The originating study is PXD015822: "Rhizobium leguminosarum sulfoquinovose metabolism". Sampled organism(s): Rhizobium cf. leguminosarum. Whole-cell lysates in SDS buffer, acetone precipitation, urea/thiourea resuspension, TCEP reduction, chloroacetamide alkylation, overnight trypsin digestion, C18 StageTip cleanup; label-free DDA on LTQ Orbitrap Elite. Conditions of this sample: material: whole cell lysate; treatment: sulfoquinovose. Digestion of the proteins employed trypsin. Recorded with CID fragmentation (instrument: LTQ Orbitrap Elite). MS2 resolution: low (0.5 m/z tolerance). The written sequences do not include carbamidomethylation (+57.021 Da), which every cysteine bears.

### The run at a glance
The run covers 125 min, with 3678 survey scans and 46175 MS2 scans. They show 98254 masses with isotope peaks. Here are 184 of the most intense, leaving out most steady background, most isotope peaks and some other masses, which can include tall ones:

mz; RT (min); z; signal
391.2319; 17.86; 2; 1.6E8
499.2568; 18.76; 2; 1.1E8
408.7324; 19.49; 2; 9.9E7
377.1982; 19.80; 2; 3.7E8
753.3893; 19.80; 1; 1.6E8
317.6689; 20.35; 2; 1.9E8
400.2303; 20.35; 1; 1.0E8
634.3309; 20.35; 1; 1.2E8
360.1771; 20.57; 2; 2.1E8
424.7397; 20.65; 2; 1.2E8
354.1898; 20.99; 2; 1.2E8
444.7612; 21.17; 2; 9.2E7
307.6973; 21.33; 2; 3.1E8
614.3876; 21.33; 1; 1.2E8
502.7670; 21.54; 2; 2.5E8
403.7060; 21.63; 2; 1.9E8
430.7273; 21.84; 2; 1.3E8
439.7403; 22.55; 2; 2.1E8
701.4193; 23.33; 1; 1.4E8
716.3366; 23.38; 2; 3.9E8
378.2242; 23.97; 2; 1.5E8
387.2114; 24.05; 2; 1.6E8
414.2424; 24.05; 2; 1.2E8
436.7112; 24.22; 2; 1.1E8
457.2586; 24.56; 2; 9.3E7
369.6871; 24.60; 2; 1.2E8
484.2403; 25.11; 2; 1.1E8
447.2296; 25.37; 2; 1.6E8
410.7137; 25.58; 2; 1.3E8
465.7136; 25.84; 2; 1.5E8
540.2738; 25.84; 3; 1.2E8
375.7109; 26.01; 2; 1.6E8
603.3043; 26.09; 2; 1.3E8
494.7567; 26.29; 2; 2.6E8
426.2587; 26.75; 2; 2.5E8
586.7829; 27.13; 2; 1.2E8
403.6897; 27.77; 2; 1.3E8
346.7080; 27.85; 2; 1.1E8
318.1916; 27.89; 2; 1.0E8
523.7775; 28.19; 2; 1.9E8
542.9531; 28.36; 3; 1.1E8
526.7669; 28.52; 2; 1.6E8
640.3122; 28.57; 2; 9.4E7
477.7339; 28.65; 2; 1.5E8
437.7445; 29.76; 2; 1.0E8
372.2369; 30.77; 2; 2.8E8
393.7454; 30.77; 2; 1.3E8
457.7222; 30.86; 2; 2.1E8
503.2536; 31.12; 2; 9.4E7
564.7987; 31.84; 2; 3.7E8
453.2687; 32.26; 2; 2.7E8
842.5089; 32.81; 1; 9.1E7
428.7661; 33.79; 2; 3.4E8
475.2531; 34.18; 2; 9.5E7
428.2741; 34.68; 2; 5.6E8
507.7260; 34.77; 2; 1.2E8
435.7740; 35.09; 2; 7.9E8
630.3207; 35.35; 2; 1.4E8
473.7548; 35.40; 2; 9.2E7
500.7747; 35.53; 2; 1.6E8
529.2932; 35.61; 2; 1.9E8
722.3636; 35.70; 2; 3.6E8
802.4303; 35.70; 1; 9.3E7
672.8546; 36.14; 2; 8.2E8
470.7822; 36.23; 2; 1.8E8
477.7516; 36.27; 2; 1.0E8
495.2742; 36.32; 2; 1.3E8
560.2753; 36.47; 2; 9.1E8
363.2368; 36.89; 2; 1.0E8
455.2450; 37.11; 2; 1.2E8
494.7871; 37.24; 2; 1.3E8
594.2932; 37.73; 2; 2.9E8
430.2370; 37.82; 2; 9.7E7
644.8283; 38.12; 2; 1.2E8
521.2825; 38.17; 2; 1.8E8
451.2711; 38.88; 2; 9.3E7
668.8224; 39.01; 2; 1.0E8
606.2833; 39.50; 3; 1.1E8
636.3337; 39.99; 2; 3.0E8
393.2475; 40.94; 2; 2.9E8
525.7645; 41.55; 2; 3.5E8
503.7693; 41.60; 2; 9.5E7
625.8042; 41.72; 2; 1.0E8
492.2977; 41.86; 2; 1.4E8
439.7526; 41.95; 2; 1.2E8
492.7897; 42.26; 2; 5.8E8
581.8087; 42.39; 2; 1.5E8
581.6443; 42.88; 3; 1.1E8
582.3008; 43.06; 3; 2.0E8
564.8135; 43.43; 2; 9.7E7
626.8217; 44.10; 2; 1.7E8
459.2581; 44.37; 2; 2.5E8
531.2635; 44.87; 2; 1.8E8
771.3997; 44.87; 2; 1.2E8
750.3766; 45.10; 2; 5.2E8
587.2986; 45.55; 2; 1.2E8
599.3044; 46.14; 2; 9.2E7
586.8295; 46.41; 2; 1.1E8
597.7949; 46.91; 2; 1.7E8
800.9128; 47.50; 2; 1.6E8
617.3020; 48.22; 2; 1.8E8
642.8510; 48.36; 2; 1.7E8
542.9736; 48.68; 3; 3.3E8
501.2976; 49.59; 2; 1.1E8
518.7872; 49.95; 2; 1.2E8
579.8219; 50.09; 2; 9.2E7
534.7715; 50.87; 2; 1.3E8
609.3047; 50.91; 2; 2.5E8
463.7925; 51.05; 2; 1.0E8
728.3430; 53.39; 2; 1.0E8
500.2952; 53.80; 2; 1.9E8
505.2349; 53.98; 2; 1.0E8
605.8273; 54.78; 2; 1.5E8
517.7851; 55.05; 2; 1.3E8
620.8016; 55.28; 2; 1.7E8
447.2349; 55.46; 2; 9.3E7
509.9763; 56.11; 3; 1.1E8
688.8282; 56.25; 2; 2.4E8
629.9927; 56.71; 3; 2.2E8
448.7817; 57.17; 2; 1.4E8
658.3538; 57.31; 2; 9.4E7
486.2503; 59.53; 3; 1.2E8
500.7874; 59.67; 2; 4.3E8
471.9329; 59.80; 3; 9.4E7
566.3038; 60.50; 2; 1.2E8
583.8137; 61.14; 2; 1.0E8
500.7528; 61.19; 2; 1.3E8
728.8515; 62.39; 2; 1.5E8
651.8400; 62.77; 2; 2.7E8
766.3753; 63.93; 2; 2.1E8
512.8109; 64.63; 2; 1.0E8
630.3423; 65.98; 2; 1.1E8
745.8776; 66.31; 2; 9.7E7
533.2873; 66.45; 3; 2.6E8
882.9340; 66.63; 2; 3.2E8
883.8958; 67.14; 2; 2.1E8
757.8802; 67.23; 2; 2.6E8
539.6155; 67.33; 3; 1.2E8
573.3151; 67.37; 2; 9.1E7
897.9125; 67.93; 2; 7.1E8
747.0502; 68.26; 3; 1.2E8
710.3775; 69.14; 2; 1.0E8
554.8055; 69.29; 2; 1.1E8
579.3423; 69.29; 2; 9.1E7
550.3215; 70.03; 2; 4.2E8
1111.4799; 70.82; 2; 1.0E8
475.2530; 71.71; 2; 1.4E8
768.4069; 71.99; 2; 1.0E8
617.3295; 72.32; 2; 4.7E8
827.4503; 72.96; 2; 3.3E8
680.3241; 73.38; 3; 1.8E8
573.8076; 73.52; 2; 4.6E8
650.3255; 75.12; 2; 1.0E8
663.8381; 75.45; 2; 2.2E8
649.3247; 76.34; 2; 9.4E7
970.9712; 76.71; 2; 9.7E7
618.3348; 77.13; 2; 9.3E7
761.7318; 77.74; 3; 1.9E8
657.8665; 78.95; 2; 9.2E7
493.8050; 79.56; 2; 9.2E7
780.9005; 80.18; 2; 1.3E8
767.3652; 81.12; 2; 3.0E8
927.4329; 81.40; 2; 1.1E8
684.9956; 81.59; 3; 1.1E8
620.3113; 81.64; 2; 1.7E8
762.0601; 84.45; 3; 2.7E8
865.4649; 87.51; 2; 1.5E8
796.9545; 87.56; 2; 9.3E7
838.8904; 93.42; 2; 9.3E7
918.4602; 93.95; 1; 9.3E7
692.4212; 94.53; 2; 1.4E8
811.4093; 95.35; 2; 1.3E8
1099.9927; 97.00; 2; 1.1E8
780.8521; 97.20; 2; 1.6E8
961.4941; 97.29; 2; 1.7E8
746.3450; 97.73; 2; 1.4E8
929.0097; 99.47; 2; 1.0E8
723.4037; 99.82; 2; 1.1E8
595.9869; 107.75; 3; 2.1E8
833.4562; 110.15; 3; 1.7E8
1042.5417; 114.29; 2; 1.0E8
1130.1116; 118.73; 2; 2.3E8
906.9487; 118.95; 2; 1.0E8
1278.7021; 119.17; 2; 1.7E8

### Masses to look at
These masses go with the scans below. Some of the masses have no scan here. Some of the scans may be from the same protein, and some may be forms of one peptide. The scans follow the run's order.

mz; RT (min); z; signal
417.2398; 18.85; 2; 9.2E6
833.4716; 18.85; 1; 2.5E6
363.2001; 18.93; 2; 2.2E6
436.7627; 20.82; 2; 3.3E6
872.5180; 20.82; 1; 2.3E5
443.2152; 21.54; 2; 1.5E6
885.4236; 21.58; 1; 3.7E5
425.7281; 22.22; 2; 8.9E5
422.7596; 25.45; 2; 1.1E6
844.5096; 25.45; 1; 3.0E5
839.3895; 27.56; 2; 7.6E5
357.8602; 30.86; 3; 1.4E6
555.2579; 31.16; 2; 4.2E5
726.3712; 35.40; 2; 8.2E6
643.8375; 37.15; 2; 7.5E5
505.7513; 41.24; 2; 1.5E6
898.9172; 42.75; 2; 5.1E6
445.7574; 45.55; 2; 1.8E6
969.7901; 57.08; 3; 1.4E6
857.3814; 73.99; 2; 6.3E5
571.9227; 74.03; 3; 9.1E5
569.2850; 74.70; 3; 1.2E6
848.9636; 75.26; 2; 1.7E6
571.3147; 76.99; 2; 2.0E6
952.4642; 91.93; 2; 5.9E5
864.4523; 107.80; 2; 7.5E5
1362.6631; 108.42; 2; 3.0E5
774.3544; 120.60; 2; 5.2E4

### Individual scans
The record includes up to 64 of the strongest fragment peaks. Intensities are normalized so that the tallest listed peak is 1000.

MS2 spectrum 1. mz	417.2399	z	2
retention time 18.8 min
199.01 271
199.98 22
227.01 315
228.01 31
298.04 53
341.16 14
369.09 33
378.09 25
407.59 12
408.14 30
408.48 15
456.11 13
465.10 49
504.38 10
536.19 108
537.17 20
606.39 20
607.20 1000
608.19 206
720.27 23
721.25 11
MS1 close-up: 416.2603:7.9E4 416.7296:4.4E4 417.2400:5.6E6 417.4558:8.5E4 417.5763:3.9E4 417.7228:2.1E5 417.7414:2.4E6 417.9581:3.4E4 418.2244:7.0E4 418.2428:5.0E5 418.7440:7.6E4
Annotated peaks: a2 = 199.01, b2 = 227.01, b3 = 298.04, b4 = 369.09, y4 = 378.09, precursor-H2O^2 = 408.14, y5 = 465.10, y6 = 536.19, y6 13C = 537.17, y7 = 607.20, y7 13C = 608.19, y8 = 720.27, y8 13C = 721.25
Best match: LLAASGSSK [very high]
From: RidA family protein (GUK36_08980, A0A444I936, Rhizobium leguminosarum)

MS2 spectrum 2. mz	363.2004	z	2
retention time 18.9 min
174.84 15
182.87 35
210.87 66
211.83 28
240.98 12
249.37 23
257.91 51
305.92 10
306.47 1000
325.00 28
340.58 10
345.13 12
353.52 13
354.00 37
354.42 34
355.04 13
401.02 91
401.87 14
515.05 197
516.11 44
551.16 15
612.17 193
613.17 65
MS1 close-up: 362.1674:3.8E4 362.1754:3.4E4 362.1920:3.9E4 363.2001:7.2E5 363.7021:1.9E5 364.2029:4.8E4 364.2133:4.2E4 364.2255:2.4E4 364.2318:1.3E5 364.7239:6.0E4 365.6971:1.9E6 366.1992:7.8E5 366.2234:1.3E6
Annotated peaks: a2 = 182.87, b2 = 210.87, y5^2 = 257.91, y6^2 = 306.47, b4 = 325.00, precursor-H2O^2 = 354.00, y3 = 401.02, y3 13C = 401.87, y5 = 515.05, y5 13C = 516.11, b6 = 551.16, y6 = 612.17, y6 13C = 613.17
Best match: LPGGPER [moderate]
From: Nucleotidyltransferase (GR257_00170, A0A7K3V7Y4, Rhizobium leguminosarum), if the peptide is right

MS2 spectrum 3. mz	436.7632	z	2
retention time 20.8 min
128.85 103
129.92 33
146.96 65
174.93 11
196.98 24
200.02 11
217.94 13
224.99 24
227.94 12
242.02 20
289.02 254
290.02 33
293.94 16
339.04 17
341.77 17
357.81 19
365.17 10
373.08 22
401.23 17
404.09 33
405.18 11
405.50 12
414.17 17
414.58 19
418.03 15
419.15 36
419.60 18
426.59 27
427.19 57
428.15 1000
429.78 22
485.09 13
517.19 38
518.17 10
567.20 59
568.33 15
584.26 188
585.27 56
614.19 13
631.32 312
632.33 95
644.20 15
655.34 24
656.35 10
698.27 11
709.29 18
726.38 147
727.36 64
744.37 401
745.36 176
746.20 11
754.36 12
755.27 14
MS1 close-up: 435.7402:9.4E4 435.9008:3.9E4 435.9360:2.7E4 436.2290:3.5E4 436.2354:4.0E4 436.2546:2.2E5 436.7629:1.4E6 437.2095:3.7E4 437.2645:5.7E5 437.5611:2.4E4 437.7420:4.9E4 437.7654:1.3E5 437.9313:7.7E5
Annotated peaks: y1 = 146.96, b2-NH3 = 224.99, b2 = 242.02, y3 = 289.02, y4 = 404.09, y4 13C = 405.18, precursor-H2O^2 = 428.15, y5 = 517.19, y5 13C = 518.17, b5-NH3 = 567.20, b5-NH3 13C = 568.33, b5 = 584.26, b5 13C = 585.27, y6 = 631.32, y6 13C = 632.33, b6 = 655.34, b6 13C = 656.35, b7 = 726.38, y7 = 744.37, y7 13C = 745.36
Best match: KLNIDAAK [very high]
From: Beta-ketoacyl-[acyl-carrier-protein] synthase III (fabH, A0A2K9Z0M9, Rhizobium leguminosarum)

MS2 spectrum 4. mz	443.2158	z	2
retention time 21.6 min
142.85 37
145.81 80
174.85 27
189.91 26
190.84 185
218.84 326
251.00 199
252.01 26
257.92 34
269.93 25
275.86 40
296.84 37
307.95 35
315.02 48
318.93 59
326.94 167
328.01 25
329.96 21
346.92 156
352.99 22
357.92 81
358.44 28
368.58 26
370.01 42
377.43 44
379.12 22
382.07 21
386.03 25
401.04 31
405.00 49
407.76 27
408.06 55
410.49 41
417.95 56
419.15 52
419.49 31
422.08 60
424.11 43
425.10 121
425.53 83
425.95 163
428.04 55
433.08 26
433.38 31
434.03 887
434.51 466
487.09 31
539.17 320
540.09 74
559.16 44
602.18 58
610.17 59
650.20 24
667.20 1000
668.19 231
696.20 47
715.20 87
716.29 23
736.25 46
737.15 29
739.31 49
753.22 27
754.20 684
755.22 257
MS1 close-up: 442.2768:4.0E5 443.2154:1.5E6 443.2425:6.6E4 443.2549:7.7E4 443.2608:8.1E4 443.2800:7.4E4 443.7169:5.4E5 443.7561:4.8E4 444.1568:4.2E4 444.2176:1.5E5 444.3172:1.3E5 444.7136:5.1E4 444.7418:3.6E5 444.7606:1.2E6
Annotated peaks: y2 = 189.91, a2 = 190.84, b2 = 218.84, b3-H2O = 257.92, b3 = 275.86, y3 = 326.94, b4 = 346.92, b5-H2O = 428.04, precursor-H2O^2 = 434.03, y5 = 539.17, y5 13C = 540.09, b6 = 559.16, y6 = 610.17, y7-NH3 = 650.20, y7 = 667.20, y7 13C = 668.19, b7 = 696.20, y8-H2O = 736.25, b8 = 753.22, y8 = 754.20, y8 13C = 755.22
Best match: MSGAVIHGN [very high]
From: RidA family protein (GUK36_08980, A0A444I936, Rhizobium leguminosarum)

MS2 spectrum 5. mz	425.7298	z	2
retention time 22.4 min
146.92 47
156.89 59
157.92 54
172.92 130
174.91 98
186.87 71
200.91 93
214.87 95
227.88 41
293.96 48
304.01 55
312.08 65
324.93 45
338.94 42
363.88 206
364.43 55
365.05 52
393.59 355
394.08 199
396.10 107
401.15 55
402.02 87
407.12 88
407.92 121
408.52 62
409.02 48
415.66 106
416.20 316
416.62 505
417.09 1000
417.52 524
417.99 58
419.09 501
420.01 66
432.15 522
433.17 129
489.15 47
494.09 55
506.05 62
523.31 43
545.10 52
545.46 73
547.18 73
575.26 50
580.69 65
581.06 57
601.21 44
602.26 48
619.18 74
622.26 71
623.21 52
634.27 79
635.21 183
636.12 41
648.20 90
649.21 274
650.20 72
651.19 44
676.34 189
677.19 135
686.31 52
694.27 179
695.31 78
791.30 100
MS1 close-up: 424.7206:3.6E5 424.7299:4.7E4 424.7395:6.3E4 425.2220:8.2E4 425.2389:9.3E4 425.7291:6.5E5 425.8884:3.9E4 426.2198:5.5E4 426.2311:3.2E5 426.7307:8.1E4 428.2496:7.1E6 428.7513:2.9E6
Annotated peaks: y1 = 174.91, b2 = 304.01, b3-H2O = 401.15, b3-NH3 = 402.02, precursor-H2O^2 = 417.09, precursor-NH3^2 = 417.52, b3 = 419.09, b3 13C = 420.01, y4 = 432.15, y4 13C = 433.17, b4-NH3 = 489.15, y5 = 547.18, b5-H2O = 601.21, b5-NH3 = 602.26, b5 = 619.18, b6 = 676.34, y6 = 694.27, y6 13C = 695.31
Best match: RFDSLGR [very high]
From: Citramalate synthase (GGE16_001268, A0AAE2MHH4, Rhizobium leguminosarum)

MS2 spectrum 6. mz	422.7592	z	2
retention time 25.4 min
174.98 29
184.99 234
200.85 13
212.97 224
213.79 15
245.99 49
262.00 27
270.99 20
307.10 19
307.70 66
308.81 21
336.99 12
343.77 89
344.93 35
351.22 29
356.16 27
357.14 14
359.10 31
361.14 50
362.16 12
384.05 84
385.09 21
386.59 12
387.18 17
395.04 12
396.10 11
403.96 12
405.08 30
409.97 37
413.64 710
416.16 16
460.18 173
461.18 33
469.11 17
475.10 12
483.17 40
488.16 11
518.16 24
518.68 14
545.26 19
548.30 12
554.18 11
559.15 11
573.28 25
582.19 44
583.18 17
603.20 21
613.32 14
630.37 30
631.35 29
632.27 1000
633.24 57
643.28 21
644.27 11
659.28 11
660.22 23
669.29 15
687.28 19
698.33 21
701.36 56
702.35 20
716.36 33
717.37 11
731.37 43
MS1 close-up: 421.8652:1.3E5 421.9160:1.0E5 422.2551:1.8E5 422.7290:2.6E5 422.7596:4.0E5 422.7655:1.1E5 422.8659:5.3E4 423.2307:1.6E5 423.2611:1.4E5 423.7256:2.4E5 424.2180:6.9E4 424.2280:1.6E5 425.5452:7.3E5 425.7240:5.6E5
Annotated peaks: a2 = 184.99, b2 = 212.97, y2 = 245.99, precursor-H2O^2 = 413.64, y6 = 632.27, y6 13C = 633.24, b7 = 698.33, y7 = 731.37
Best match: IVSEAVVK [high]
From: Citramalate synthase (GGE16_001268, A0AAE2MHH4, Rhizobium leguminosarum)

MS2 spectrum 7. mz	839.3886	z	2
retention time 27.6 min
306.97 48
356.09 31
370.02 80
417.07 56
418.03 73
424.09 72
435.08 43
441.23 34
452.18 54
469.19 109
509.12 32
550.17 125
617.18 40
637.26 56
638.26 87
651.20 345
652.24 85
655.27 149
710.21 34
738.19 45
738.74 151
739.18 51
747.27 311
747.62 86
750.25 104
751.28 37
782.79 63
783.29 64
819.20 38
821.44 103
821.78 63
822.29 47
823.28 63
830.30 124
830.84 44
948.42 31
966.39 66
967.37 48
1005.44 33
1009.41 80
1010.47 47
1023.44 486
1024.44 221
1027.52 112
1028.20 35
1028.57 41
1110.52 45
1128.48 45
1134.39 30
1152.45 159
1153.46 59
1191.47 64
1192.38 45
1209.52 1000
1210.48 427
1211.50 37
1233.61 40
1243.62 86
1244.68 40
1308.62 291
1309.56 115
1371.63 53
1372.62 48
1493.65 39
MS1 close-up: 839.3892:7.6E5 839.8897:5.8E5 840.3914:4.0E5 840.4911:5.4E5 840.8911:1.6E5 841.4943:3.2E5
Annotated peaks: y2 = 306.97, b4 = 370.02, y3-H2O = 417.07, y3 = 435.08, a5 = 441.23, b5-NH3 = 452.18, b5 = 469.19, b6-NH3 = 509.12, y4 = 550.17, b7-H2O = 637.26, b7-NH3 = 638.26, y5 = 651.20, y5 13C = 652.24, b7 = 655.27, y14-H2O^2 or y14-NH3^2 = 738.74, y14^2 = 747.27, y6 = 750.25, y6 13C = 751.28, y15^2 = 782.79, b9-H2O = 823.28, precursor-H2O^2 = 830.30, y8-H2O = 948.42, y8 = 966.39, y8 13C = 967.37, y9-H2O = 1005.44, b11-H2O = 1009.41, y9 = 1023.44, y9 13C = 1024.44, b11 = 1027.52, b12-H2O = 1110.52, b12 = 1128.48, y10-H2O = 1134.39, y10 = 1152.45, y10 13C = 1153.46, y11-H2O = 1191.47, y11 = 1209.52, y11 13C = 1210.48, b13 = 1243.62, b13 13C = 1244.68, y12 = 1308.62, y12 13C = 1309.56, b14 = 1371.63, b14 13C = 1372.62, y14 = 1493.65
Best match: LAGQVGEGESVTDQCK [very high]
From: RidA family protein (GUK36_08980, A0A444I936, Rhizobium leguminosarum)

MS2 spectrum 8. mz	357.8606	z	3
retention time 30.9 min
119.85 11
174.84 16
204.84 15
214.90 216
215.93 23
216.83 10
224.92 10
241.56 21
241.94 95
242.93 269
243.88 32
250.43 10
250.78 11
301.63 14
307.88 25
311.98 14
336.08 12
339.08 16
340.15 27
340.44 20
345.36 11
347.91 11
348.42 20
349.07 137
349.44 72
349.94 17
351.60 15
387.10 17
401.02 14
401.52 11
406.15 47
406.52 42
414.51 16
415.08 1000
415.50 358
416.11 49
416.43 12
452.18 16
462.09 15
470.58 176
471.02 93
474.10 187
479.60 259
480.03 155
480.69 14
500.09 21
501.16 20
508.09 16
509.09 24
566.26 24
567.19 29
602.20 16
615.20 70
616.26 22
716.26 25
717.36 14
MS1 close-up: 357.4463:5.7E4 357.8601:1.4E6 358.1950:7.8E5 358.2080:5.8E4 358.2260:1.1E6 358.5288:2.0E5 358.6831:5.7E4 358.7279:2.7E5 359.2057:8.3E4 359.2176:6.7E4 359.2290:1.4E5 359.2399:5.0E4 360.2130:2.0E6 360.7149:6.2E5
Annotated peaks: -
Best match: unknown

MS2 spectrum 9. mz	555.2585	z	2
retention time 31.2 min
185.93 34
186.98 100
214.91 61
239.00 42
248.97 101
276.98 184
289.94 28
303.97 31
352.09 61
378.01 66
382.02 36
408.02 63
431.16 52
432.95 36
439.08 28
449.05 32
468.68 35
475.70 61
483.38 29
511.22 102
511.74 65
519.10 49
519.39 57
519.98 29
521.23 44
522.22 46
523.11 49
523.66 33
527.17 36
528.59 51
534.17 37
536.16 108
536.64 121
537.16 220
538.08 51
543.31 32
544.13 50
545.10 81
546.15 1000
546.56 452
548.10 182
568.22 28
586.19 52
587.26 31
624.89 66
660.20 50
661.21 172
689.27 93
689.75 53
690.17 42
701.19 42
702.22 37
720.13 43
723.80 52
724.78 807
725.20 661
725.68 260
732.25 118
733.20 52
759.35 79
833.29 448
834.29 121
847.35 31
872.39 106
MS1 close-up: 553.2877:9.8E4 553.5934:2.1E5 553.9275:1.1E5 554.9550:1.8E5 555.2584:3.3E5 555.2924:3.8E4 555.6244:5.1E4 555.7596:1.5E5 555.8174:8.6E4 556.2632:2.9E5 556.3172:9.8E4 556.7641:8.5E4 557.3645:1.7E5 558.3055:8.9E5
Annotated peaks: a2 = 248.97, b2 = 276.98, y2 = 303.97, b3 = 378.01, b4-H2O = 431.16, b4 = 449.05, a5 = 534.17, b5-H2O = 544.13, precursor-H2O^2 = 546.15, y4 = 548.10, y5 = 661.21, y6 = 732.25, y6 13C = 733.20, y7 = 833.29, y7 13C = 834.29
Best match: FETAIDEER [very high]
From: Citramalate synthase (GGE16_001268, A0AAE2MHH4, Rhizobium leguminosarum)

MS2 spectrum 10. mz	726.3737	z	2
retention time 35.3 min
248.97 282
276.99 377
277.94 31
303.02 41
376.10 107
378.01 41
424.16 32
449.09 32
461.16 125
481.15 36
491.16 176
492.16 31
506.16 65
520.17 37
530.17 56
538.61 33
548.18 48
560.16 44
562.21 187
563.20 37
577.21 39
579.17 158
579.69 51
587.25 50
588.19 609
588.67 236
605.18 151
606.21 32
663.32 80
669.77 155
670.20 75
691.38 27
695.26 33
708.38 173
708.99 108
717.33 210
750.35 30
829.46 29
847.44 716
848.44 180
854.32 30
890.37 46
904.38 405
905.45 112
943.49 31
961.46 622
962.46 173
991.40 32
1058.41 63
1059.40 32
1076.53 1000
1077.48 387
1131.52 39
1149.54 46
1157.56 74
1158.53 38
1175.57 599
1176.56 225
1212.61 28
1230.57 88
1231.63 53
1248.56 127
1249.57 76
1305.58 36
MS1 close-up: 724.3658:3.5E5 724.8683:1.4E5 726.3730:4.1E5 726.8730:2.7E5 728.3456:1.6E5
Annotated peaks: a2 = 248.97, b2 = 276.99, y3 = 303.02, b3 = 376.10, y9^2 = 424.16, y5 = 461.16, y11^2 = 481.15, b4 = 491.16, b4 13C = 492.16, a5 = 520.17, b5-H2O = 530.17, y12^2 = 538.61, b5 = 548.18, y6 = 562.21, y6 13C = 563.20, a6 = 577.21, y13-H2O^2 = 579.17, b6-H2O = 587.25, y13^2 = 588.19, b6 = 605.18, b6 13C = 606.21, y7 = 663.32, y14^2 = 669.77, precursor-H2O^2 = 717.33, y8 = 750.35, y9-H2O = 829.46, y9 = 847.44, y9 13C = 848.44, b9 = 890.37, y10 = 904.38, y10 13C = 905.45, y11-H2O = 943.49, y11 = 961.46, y11 13C = 962.46, b10 = 991.40, y12-H2O = 1058.41, y12 = 1076.53, y12 13C = 1077.48, b12-H2O = 1131.52, b12 = 1149.54, y13-H2O = 1157.56, y13 = 1175.57, y13 13C = 1176.56, b13-H2O = 1230.57, b13-H2O 13C = 1231.63, b13 = 1248.56, b13 13C = 1249.57, b14 = 1305.58
Best match: LYVDGGPSTTGTVGK [very high]
From: Beta-ketoacyl-[acyl-carrier-protein] synthase III (fabH, A0A2K9Z0M9, Rhizobium leguminosarum)

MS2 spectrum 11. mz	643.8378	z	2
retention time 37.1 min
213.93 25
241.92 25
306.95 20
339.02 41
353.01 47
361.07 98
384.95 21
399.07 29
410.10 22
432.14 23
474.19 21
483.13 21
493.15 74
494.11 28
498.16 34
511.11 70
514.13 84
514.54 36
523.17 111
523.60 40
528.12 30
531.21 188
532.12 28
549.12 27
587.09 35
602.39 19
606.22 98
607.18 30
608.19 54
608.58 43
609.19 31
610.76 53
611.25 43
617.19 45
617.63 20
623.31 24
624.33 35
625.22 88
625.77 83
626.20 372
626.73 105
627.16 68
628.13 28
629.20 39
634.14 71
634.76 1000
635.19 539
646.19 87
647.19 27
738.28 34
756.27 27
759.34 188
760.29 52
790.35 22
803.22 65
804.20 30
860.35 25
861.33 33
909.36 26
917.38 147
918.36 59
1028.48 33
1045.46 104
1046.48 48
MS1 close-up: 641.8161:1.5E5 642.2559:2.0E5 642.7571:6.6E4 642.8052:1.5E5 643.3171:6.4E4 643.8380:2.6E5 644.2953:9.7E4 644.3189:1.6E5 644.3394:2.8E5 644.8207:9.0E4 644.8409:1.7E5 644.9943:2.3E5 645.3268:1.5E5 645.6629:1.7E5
Annotated peaks: b3-NH3 = 353.01, y3 = 361.07, a4 = 399.07, b4-NH3 = 410.10, y4 = 474.19, b5-NH3 = 511.11, y5-NH3 or y10-H2O^2 = 514.13, y10^2 = 523.17, b5 = 528.12, y5 = 531.21, y5 13C = 532.12, b6-H2O = 623.31, b6-NH3 = 624.33, y6-NH3 = 629.20, precursor-H2O^2 = 634.76, y6 = 646.19, y6 13C = 647.19, b7-H2O = 738.28, b7 = 756.27, y7 = 759.34, y7 13C = 760.29, y8 = 860.35, b9-NH3 = 909.36, y9 = 917.38, y9 13C = 918.36, y10-NH3 = 1028.48, y10 = 1045.46, y10 13C = 1046.48
Best match: QIQGTLN(+0.98)GIGER [very high]
From: Citramalate synthase (GGE16_001268, A0AAE2MHH4, Rhizobium leguminosarum)

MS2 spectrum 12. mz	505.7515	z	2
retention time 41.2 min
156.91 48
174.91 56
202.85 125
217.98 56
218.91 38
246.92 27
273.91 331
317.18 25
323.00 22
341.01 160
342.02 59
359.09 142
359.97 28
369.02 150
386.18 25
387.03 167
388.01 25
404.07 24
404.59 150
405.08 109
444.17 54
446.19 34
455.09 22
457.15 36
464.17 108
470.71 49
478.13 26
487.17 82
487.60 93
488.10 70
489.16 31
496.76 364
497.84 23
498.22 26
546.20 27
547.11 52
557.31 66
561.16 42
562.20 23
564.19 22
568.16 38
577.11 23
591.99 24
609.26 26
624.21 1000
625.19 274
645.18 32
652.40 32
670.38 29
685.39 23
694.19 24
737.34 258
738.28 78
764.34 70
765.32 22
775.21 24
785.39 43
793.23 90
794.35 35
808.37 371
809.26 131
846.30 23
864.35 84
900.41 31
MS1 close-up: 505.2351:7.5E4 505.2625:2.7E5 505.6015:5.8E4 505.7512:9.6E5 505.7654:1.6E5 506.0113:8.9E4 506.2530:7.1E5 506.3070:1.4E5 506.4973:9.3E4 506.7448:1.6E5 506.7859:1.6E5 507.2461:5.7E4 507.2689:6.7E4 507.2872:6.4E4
Annotated peaks: a2 = 174.91, b2 = 202.85, y2 = 217.98, b3 = 273.91, y3 = 317.18, a4 = 359.09, b4-H2O or y6^2 = 369.02, b4 = 387.03, b4 13C = 388.01, y7^2 = 404.59, y4 = 464.17, precursor-H2O^2 = 496.76, b5 = 547.11, y5 = 624.21, y5 13C = 625.19, b6 = 694.19, y6 = 737.34, y6 13C = 738.28, b7-H2O = 775.21, b7 = 793.23, b7 13C = 794.35, y7 = 808.37, y7 13C = 809.26, b8-H2O = 846.30, b8 = 864.35
Best match: SDAICFVAK [very high]
From: Citramalate synthase (GGE16_001268, A0AAE2MHH4, Rhizobium leguminosarum)

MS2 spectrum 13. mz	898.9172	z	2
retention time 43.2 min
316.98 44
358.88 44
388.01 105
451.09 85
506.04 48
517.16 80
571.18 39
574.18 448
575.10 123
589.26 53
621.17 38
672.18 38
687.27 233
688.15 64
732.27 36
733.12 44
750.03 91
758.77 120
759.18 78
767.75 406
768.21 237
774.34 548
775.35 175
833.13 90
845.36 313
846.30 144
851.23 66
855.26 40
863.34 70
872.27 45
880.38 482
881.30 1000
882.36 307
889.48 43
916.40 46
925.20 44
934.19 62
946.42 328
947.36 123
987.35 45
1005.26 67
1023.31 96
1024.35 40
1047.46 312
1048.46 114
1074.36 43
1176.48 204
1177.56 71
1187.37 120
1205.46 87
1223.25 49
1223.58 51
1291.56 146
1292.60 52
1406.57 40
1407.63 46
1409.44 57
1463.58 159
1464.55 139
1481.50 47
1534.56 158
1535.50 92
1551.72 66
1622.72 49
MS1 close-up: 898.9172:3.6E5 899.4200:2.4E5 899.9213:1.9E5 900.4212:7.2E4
Annotated peaks: y4 = 388.01, b5 = 506.04, y5 = 517.16, y6 = 574.18, y6 13C = 575.10, b6 = 621.17, y7 = 687.27, y7 13C = 688.15, b7 = 750.03, y16-H2O^2 = 758.77, y16^2 = 767.75, y8 = 774.34, y8 13C = 775.35, b8-H2O = 833.13, y9 = 845.36, y9 13C = 846.30, b8 = 851.23, b9-H2O = 934.19, y10 = 946.42, y10 13C = 947.36, b10-H2O = 1005.26, b10 = 1023.31, b10 13C = 1024.35, y11 = 1047.46, y11 13C = 1048.46, y12 = 1176.48, y12 13C = 1177.56, b12-H2O = 1205.46, b12 = 1223.58, y13 = 1291.56, y13 13C = 1292.60, y14 = 1406.57, b14 = 1409.44, y15 = 1463.58, y15 13C = 1464.55, y16 = 1534.56, y16 13C = 1535.50, b16 = 1551.72, b17 = 1622.72
Best match: YVAGDDETTASLGEAAAR [very high]
From: Beta-ketoacyl-[acyl-carrier-protein] synthase III (fabH, A0A2K9Z0M9, Rhizobium leguminosarum)

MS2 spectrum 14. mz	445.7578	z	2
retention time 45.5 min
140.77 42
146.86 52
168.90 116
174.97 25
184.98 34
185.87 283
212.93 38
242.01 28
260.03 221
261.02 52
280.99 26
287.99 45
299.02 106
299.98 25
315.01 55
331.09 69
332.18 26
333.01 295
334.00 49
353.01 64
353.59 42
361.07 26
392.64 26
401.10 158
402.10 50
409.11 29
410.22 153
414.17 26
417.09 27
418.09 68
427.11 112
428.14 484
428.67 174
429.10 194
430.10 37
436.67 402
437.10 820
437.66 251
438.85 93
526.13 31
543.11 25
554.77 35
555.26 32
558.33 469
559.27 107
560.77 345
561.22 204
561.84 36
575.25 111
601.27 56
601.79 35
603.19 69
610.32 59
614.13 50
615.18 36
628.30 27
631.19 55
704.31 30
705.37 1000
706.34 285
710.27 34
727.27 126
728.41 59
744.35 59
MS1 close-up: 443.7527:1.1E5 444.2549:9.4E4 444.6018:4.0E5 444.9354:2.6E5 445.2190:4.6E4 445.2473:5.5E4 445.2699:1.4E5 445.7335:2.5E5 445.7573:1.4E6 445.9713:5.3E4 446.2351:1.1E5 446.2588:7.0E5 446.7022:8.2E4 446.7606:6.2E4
Annotated peaks: y1 = 146.86, b2-NH3 = 168.90, b2 = 185.87, y2 = 260.03, b3-H2O = 315.01, y3 = 331.09, b3 = 333.01, y7^2 = 410.22, b4-H2O or y4-NH3 = 428.14, precursor-H2O^2 = 437.10, b5-NH3 = 543.11, y5 = 558.33, y5 13C = 559.27, b6-NH3 = 614.13, b6 = 631.19, y6 = 705.37, y6 13C = 706.34, b7-NH3 = 727.27, b7-NH3 13C = 728.41, b7 = 744.35
Best match: ANFINALK [very high]
From: Citramalate synthase (GGE16_001268, A0AAE2MHH4, Rhizobium leguminosarum)

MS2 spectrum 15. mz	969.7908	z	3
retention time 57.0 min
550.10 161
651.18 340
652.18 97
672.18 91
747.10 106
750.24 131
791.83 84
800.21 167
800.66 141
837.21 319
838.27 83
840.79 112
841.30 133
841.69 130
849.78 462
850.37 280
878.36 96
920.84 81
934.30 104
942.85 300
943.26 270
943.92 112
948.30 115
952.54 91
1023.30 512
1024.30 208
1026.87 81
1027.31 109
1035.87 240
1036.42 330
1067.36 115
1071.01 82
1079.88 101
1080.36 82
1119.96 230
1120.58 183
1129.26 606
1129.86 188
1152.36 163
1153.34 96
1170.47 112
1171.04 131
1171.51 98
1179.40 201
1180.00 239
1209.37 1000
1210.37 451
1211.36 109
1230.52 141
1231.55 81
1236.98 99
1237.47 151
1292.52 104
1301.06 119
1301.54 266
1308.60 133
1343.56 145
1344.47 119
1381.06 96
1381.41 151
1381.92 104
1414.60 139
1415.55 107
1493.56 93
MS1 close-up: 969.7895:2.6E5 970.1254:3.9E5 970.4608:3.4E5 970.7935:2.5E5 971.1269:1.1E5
Against scan 7, this peptide measures about 1229.59 Da heavier. Shared peaks include scan 7's y4, y5, y6, y9, y10, y11, y12 and y14.
Annotated peaks: y4 = 550.10, y5 = 651.18, y5 13C = 652.18, b13^2 = 672.18, y6 = 750.24, b16^2 = 800.21, y7 = 837.21, y7 13C = 838.27, b17-H2O^2 = 840.79, b17^2 = 849.78, y17^2 = 920.84, b19^2 = 942.85, y8-H2O = 948.30, y9 = 1023.30, y9 13C = 1024.30, b21-H2O^2 = 1026.87, b21^2 = 1036.42, b11 = 1067.36, b22^2 = 1079.88, b23-H2O^2 = 1119.96, b23^2 = 1129.26, y10 = 1152.36, y10 13C = 1153.34, b24-H2O^2 = 1170.47, b24^2 = 1180.00, y11 = 1209.37, y11 13C = 1210.37, b12 = 1230.52, b25^2 = 1237.47, b26^2 = 1301.54, y12 = 1308.60, b13 = 1343.56, b13 13C = 1344.47, b27^2 = 1381.06, b14 = 1414.60, b14 13C = 1415.55, y14 = 1493.56
Best match: MSGAVIHGNTVYLAGQVGEGESVTDQCK [very high]
From: RidA family protein (GUK36_08980, A0A444I936, Rhizobium leguminosarum)

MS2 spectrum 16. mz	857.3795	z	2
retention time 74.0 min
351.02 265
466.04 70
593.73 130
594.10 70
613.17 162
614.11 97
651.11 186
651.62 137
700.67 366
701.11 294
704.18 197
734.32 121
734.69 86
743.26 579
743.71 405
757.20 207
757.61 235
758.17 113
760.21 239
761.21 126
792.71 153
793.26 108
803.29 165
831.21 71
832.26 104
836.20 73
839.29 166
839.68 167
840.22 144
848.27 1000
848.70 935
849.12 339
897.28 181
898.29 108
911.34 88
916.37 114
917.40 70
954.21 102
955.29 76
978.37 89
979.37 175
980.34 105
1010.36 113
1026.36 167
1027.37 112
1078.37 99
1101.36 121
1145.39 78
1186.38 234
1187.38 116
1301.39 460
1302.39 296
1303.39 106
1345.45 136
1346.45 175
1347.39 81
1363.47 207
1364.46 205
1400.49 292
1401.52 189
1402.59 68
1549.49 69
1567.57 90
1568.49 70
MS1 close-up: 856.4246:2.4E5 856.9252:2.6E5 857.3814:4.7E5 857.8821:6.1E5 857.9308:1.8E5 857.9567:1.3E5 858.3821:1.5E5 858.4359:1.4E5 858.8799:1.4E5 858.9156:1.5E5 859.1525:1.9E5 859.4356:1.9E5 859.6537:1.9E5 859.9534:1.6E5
Annotated peaks: y3 = 351.02, y4 = 466.04, y9^2 = 593.73, y5 = 613.17, y10^2 = 651.11, y11^2 = 700.67, y6-NH3 = 743.26, y12^2 = 757.20, y6 = 760.21, y6 13C = 761.21, y13^2 = 792.71, precursor-H2O^2 = 848.27, y7 = 897.28, y7 13C = 898.29, b8 = 954.21, b8 13C = 955.29, y8 = 1026.36, y8 13C = 1027.37, b9 = 1101.36, y9 = 1186.38, y9 13C = 1187.38, y10 = 1301.39, y10 13C = 1302.39, b11-H2O = 1345.45, b11 = 1363.47, b11 13C = 1364.46, y11 = 1400.49, y11 13C = 1401.52, b13-H2O = 1549.49, b13 = 1567.57, b13 13C = 1568.49
Best match: EAIVDCEHFFDGFK [very high]
From: Citramalate synthase (GGE16_001268, A0AAE2MHH4, Rhizobium leguminosarum)

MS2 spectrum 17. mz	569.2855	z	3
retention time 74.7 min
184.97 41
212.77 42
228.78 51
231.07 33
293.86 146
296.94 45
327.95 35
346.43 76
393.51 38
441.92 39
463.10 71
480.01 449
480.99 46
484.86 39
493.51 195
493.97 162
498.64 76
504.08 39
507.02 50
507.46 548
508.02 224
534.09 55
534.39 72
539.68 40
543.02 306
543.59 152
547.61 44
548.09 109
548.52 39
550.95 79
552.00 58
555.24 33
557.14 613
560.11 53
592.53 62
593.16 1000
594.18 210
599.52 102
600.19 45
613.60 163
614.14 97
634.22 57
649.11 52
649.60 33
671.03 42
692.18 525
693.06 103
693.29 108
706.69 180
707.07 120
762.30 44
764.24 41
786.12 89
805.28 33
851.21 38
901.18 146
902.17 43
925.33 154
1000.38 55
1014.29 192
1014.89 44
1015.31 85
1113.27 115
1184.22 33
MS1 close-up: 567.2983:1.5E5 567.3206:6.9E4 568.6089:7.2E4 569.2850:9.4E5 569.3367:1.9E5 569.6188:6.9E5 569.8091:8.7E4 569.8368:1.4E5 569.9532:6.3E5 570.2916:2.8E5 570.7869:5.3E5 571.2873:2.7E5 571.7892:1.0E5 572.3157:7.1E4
Annotated peaks: y2 = 293.86, y5^2 = 296.94, b6^2 = 393.51, y4-NH3 = 463.10, y4 = 480.01, y4 13C = 480.99, b8^2 = 507.46, b9-H2O^2 = 548.09, b9^2 = 557.14, y5 = 593.16, y5 13C = 594.18, b10^2 = 613.60, b11^2 = 649.11, b5 = 671.03, y6 = 692.18, y6 13C = 693.06, b12^2 = 706.69, b6 = 786.12, y7 = 805.28, b7 = 901.18, b7 13C = 902.17, b8 = 1014.29, b9 = 1113.27
Best match: YQHEIDDLVLADFK [very high]
From: Citramalate synthase (GGE16_001268, A0AAE2MHH4, Rhizobium leguminosarum)

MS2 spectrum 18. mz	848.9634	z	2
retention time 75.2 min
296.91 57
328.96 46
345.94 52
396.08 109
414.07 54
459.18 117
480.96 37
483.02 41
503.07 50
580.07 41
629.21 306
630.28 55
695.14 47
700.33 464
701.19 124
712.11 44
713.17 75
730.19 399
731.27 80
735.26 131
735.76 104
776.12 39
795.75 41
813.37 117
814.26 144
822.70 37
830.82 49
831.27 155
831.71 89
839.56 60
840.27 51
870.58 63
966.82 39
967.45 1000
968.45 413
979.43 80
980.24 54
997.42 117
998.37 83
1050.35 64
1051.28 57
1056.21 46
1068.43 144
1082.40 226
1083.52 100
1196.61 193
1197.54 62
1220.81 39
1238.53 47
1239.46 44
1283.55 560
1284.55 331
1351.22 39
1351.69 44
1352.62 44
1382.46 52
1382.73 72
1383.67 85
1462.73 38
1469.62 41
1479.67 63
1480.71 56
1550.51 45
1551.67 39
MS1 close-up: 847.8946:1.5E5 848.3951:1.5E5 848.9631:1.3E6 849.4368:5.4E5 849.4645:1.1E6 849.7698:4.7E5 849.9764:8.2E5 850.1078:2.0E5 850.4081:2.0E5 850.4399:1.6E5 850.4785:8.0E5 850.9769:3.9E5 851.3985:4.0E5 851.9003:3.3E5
Annotated peaks: b4-H2O = 296.91, y3-NH3 = 328.96, y3 = 345.94, b5-H2O = 396.08, b5 = 414.07, y4 = 459.18, b6-H2O = 483.02, y6 = 629.21, y6 13C = 630.28, y7 = 700.33, y7 13C = 701.19, b8-H2O = 712.11, b8-NH3 = 713.17, b8 = 730.19, b8 13C = 731.27, y15^2 = 735.26, y8 = 813.37, y10 = 967.45, y10 13C = 968.45, b11-H2O = 979.43, b11 = 997.42, b11 13C = 998.37, b12-H2O = 1050.35, b12 = 1068.43, y11 = 1082.40, y11 13C = 1083.52, y12 = 1196.61, y12 13C = 1197.54, b14 = 1238.53, b14 13C = 1239.46, y13 = 1283.55, y13 13C = 1284.55, b15 = 1351.69, b15 13C = 1352.62, y14 = 1382.73, b16-NH3 = 1462.73, y15 = 1469.62, b16 = 1479.67, b16 13C = 1480.71
Best match: AGVSVSNDPGIAGLLQAK [very high]
From: Citramalate synthase (GGE16_001268, A0AAE2MHH4, Rhizobium leguminosarum)

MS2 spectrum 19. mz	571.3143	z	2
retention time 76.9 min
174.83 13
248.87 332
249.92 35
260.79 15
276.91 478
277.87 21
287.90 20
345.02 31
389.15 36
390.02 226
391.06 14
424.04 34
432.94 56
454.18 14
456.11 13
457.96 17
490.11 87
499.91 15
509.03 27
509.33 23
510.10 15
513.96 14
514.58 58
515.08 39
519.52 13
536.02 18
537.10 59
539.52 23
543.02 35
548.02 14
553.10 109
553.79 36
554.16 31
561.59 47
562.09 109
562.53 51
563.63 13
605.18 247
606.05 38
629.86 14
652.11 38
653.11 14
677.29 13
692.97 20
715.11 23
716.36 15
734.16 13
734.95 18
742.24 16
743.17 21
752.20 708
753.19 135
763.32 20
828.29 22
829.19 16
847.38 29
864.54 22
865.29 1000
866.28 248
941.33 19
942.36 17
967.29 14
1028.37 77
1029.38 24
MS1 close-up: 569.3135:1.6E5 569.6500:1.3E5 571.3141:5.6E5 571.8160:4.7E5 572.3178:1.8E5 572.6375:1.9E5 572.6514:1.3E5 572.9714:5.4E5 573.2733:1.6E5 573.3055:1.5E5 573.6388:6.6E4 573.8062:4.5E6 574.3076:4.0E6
Annotated peaks: a2 = 248.87, b2 = 276.91, y3 = 389.15, b3 = 390.02, b3 13C = 391.06, y4 = 490.11, y8^2 = 514.58, b4 = 537.10, precursor-H2O^2 = 562.09, y5 = 605.18, y5 13C = 606.05, b5 = 652.11, b5 13C = 653.11, y6 = 752.20, y7-H2O = 847.38, y7 = 865.29, y7 13C = 866.28, y8 = 1028.37, y8 13C = 1029.38
Best match: IYLFDTTLR [very high]
From: Citramalate synthase (GGE16_001268, A0AAE2MHH4, Rhizobium leguminosarum)

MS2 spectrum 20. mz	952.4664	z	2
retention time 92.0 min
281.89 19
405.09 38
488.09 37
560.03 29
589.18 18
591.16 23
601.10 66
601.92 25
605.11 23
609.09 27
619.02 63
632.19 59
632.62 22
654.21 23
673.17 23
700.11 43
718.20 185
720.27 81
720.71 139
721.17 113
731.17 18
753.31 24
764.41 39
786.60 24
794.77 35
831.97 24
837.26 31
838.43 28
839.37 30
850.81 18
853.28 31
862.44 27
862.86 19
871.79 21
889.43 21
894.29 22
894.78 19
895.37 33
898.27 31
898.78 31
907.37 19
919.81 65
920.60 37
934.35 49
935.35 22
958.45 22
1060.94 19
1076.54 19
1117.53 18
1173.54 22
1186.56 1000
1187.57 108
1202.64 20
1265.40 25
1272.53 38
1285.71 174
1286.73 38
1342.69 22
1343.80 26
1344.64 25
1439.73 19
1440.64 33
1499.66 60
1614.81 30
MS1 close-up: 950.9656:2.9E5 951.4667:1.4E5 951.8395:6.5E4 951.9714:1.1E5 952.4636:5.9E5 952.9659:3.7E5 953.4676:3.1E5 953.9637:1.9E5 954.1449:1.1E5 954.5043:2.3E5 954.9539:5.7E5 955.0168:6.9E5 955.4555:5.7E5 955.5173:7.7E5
Annotated peaks: y3 = 405.09, b4-H2O = 488.09, a5 = 591.16, b5-H2O = 601.10, b5-H2O 13C = 601.92, b5 = 619.02, y6 = 632.19, b6 = 718.20, y9 = 958.45, b10 = 1173.54, y11 = 1186.56, y11 13C = 1187.57, b11 = 1272.53, y12 = 1285.71, y12 13C = 1286.73, b14 = 1499.66, y15 = 1614.81
Best match: ECTDIVPMNIVGAVTER [very high]
From: Uncharacterized protein (A4U53_28050, A0A179BHZ0, Rhizobium leguminosarum)

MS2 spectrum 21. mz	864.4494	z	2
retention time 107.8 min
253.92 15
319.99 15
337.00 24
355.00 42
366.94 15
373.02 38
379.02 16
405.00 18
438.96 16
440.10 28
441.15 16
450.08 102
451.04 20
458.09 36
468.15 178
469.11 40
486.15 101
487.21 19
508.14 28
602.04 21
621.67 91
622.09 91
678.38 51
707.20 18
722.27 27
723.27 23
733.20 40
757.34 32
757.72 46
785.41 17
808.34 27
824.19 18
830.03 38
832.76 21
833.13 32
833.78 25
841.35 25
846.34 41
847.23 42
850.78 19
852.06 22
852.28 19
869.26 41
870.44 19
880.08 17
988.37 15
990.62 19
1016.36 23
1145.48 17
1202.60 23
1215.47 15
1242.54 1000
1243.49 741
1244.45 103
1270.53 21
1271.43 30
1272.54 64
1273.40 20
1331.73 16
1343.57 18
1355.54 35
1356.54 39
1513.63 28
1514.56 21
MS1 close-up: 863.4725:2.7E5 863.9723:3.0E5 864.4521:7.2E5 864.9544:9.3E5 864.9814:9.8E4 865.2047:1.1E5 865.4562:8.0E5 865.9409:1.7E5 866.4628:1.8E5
Annotated peaks: b4-H2O = 355.00, b4 = 373.02, a5 = 458.09, b5-H2O = 468.15, b5-H2O 13C = 469.11, b5 = 486.15, b5 13C = 487.21, y4 = 508.14, y10^2 = 622.09, y11^2 = 678.38, y6 = 722.27, y13^2 = 757.34, b8-H2O = 841.35, y7 = 869.26, y7 13C = 870.44, y8 = 1016.36, b11-H2O = 1202.60, y10 = 1242.54, y10 13C = 1243.49, y11 = 1355.54, y13 = 1513.63, y13 13C = 1514.56
Best match: TLGTIPEFFTIEGFR [very high]
From: Citramalate synthase (GGE16_001268, A0AAE2MHH4, Rhizobium leguminosarum)

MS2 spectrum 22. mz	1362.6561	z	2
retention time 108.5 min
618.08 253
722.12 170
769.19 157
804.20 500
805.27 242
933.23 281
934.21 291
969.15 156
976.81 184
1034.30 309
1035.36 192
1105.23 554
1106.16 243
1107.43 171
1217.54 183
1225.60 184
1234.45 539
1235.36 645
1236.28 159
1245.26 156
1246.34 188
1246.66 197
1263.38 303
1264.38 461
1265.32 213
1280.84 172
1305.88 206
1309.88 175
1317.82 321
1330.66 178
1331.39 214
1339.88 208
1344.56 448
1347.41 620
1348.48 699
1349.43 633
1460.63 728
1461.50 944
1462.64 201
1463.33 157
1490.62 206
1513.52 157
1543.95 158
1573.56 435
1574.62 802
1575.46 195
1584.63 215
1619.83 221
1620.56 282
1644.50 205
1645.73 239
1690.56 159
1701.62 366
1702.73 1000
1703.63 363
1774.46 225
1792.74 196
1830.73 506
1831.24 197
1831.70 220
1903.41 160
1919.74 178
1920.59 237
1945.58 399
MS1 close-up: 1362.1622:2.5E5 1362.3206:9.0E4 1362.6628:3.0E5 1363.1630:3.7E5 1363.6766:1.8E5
Annotated peaks: -
Best match: not identified

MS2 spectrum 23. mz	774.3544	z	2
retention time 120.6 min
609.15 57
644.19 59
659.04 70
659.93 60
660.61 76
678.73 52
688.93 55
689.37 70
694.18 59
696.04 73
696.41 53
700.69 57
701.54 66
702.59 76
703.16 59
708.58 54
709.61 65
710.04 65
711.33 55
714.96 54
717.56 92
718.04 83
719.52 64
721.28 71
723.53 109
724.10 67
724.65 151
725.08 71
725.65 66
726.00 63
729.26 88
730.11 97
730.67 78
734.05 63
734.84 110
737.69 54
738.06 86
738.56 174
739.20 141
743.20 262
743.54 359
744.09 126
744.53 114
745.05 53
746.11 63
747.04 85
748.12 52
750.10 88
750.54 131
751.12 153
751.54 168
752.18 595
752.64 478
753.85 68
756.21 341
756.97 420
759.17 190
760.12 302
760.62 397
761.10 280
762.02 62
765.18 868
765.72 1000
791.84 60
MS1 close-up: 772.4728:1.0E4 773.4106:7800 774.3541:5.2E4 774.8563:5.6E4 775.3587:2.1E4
Annotated peaks: -
Best match: no confident match

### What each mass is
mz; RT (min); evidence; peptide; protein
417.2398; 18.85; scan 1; LLAASGSSK; RidA family protein (A0A444I936)
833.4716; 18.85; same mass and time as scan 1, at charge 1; LLAASGSSK; RidA family protein (A0A444I936)
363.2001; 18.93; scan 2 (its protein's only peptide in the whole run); LPGGPER (uncertain); Nucleotidyltransferase (A0A7K3V7Y4), if the peptide is right (rests on one peptide)
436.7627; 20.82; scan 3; KLNIDAAK; fabH
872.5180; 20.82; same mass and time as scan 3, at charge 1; KLNIDAAK; fabH
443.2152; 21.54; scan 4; MSGAVIHGN; RidA family protein (A0A444I936)
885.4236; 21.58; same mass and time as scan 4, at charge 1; MSGAVIHGN; RidA family protein (A0A444I936)
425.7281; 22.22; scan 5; RFDSLGR; Citramalate synthase (A0AAE2MHH4)
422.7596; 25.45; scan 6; IVSEAVVK; Citramalate synthase (A0AAE2MHH4)
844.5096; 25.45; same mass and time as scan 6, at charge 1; IVSEAVVK; Citramalate synthase (A0AAE2MHH4)
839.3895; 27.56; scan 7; LAGQVGEGESVTDQCK; RidA family protein (A0A444I936)
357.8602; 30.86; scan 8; unassigned; -
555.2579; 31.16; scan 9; FETAIDEER; Citramalate synthase (A0AAE2MHH4)
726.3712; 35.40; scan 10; LYVDGGPSTTGTVGK; fabH
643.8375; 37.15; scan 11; QIQGTLN(+0.98)GIGER; Citramalate synthase (A0AAE2MHH4)
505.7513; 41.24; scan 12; SDAICFVAK; Citramalate synthase (A0AAE2MHH4)
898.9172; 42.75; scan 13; YVAGDDETTASLGEAAAR; fabH
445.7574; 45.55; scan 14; ANFINALK; Citramalate synthase (A0AAE2MHH4)
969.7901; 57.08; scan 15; MSGAVIHGNTVYLAGQVGEGESVTDQCK; RidA family protein (A0A444I936)
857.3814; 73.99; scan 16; EAIVDCEHFFDGFK; Citramalate synthase (A0AAE2MHH4)
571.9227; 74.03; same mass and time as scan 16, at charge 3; EAIVDCEHFFDGFK; Citramalate synthase (A0AAE2MHH4)
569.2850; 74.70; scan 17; YQHEIDDLVLADFK; Citramalate synthase (A0AAE2MHH4)
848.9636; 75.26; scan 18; AGVSVSNDPGIAGLLQAK; Citramalate synthase (A0AAE2MHH4)
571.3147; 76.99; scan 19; IYLFDTTLR; Citramalate synthase (A0AAE2MHH4)
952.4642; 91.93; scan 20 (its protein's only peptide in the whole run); ECTDIVPMNIVGAVTER; Uncharacterized protein (A0A179BHZ0) (rests on one peptide)
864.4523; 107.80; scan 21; TLGTIPEFFTIEGFR; Citramalate synthase (A0AAE2MHH4)
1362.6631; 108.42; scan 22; unassigned; -
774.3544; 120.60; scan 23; unassigned; -

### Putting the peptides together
- Scans 1, 4, 7 and 15: 4 peptides of RidA family protein (GUK36_08980, A0A444I936, Rhizobium leguminosarum). These scans cover residues 12-39 and 48-56 of its 114 residues.
- Scans 3, 10 and 13: 3 peptides of Beta-ketoacyl-[acyl-carrier-protein] synthase III (fabH, A0A2K9Z0M9, Rhizobium leguminosarum). These scans cover residues 52-69, 204-218 and 271-278 of its 331 residues.
- Scans 5, 6, 9, 11, 12, 14, 16, 17, 18, 19 and 21: 11 peptides of Citramalate synthase (GGE16_001268, A0AAE2MHH4, Rhizobium leguminosarum). These scans cover residues 5-13, 77-103, 137-150, 227-238, 261-269, 341-348, 392-406, 412-418, 421-428 and 460-473 of its 537 residues.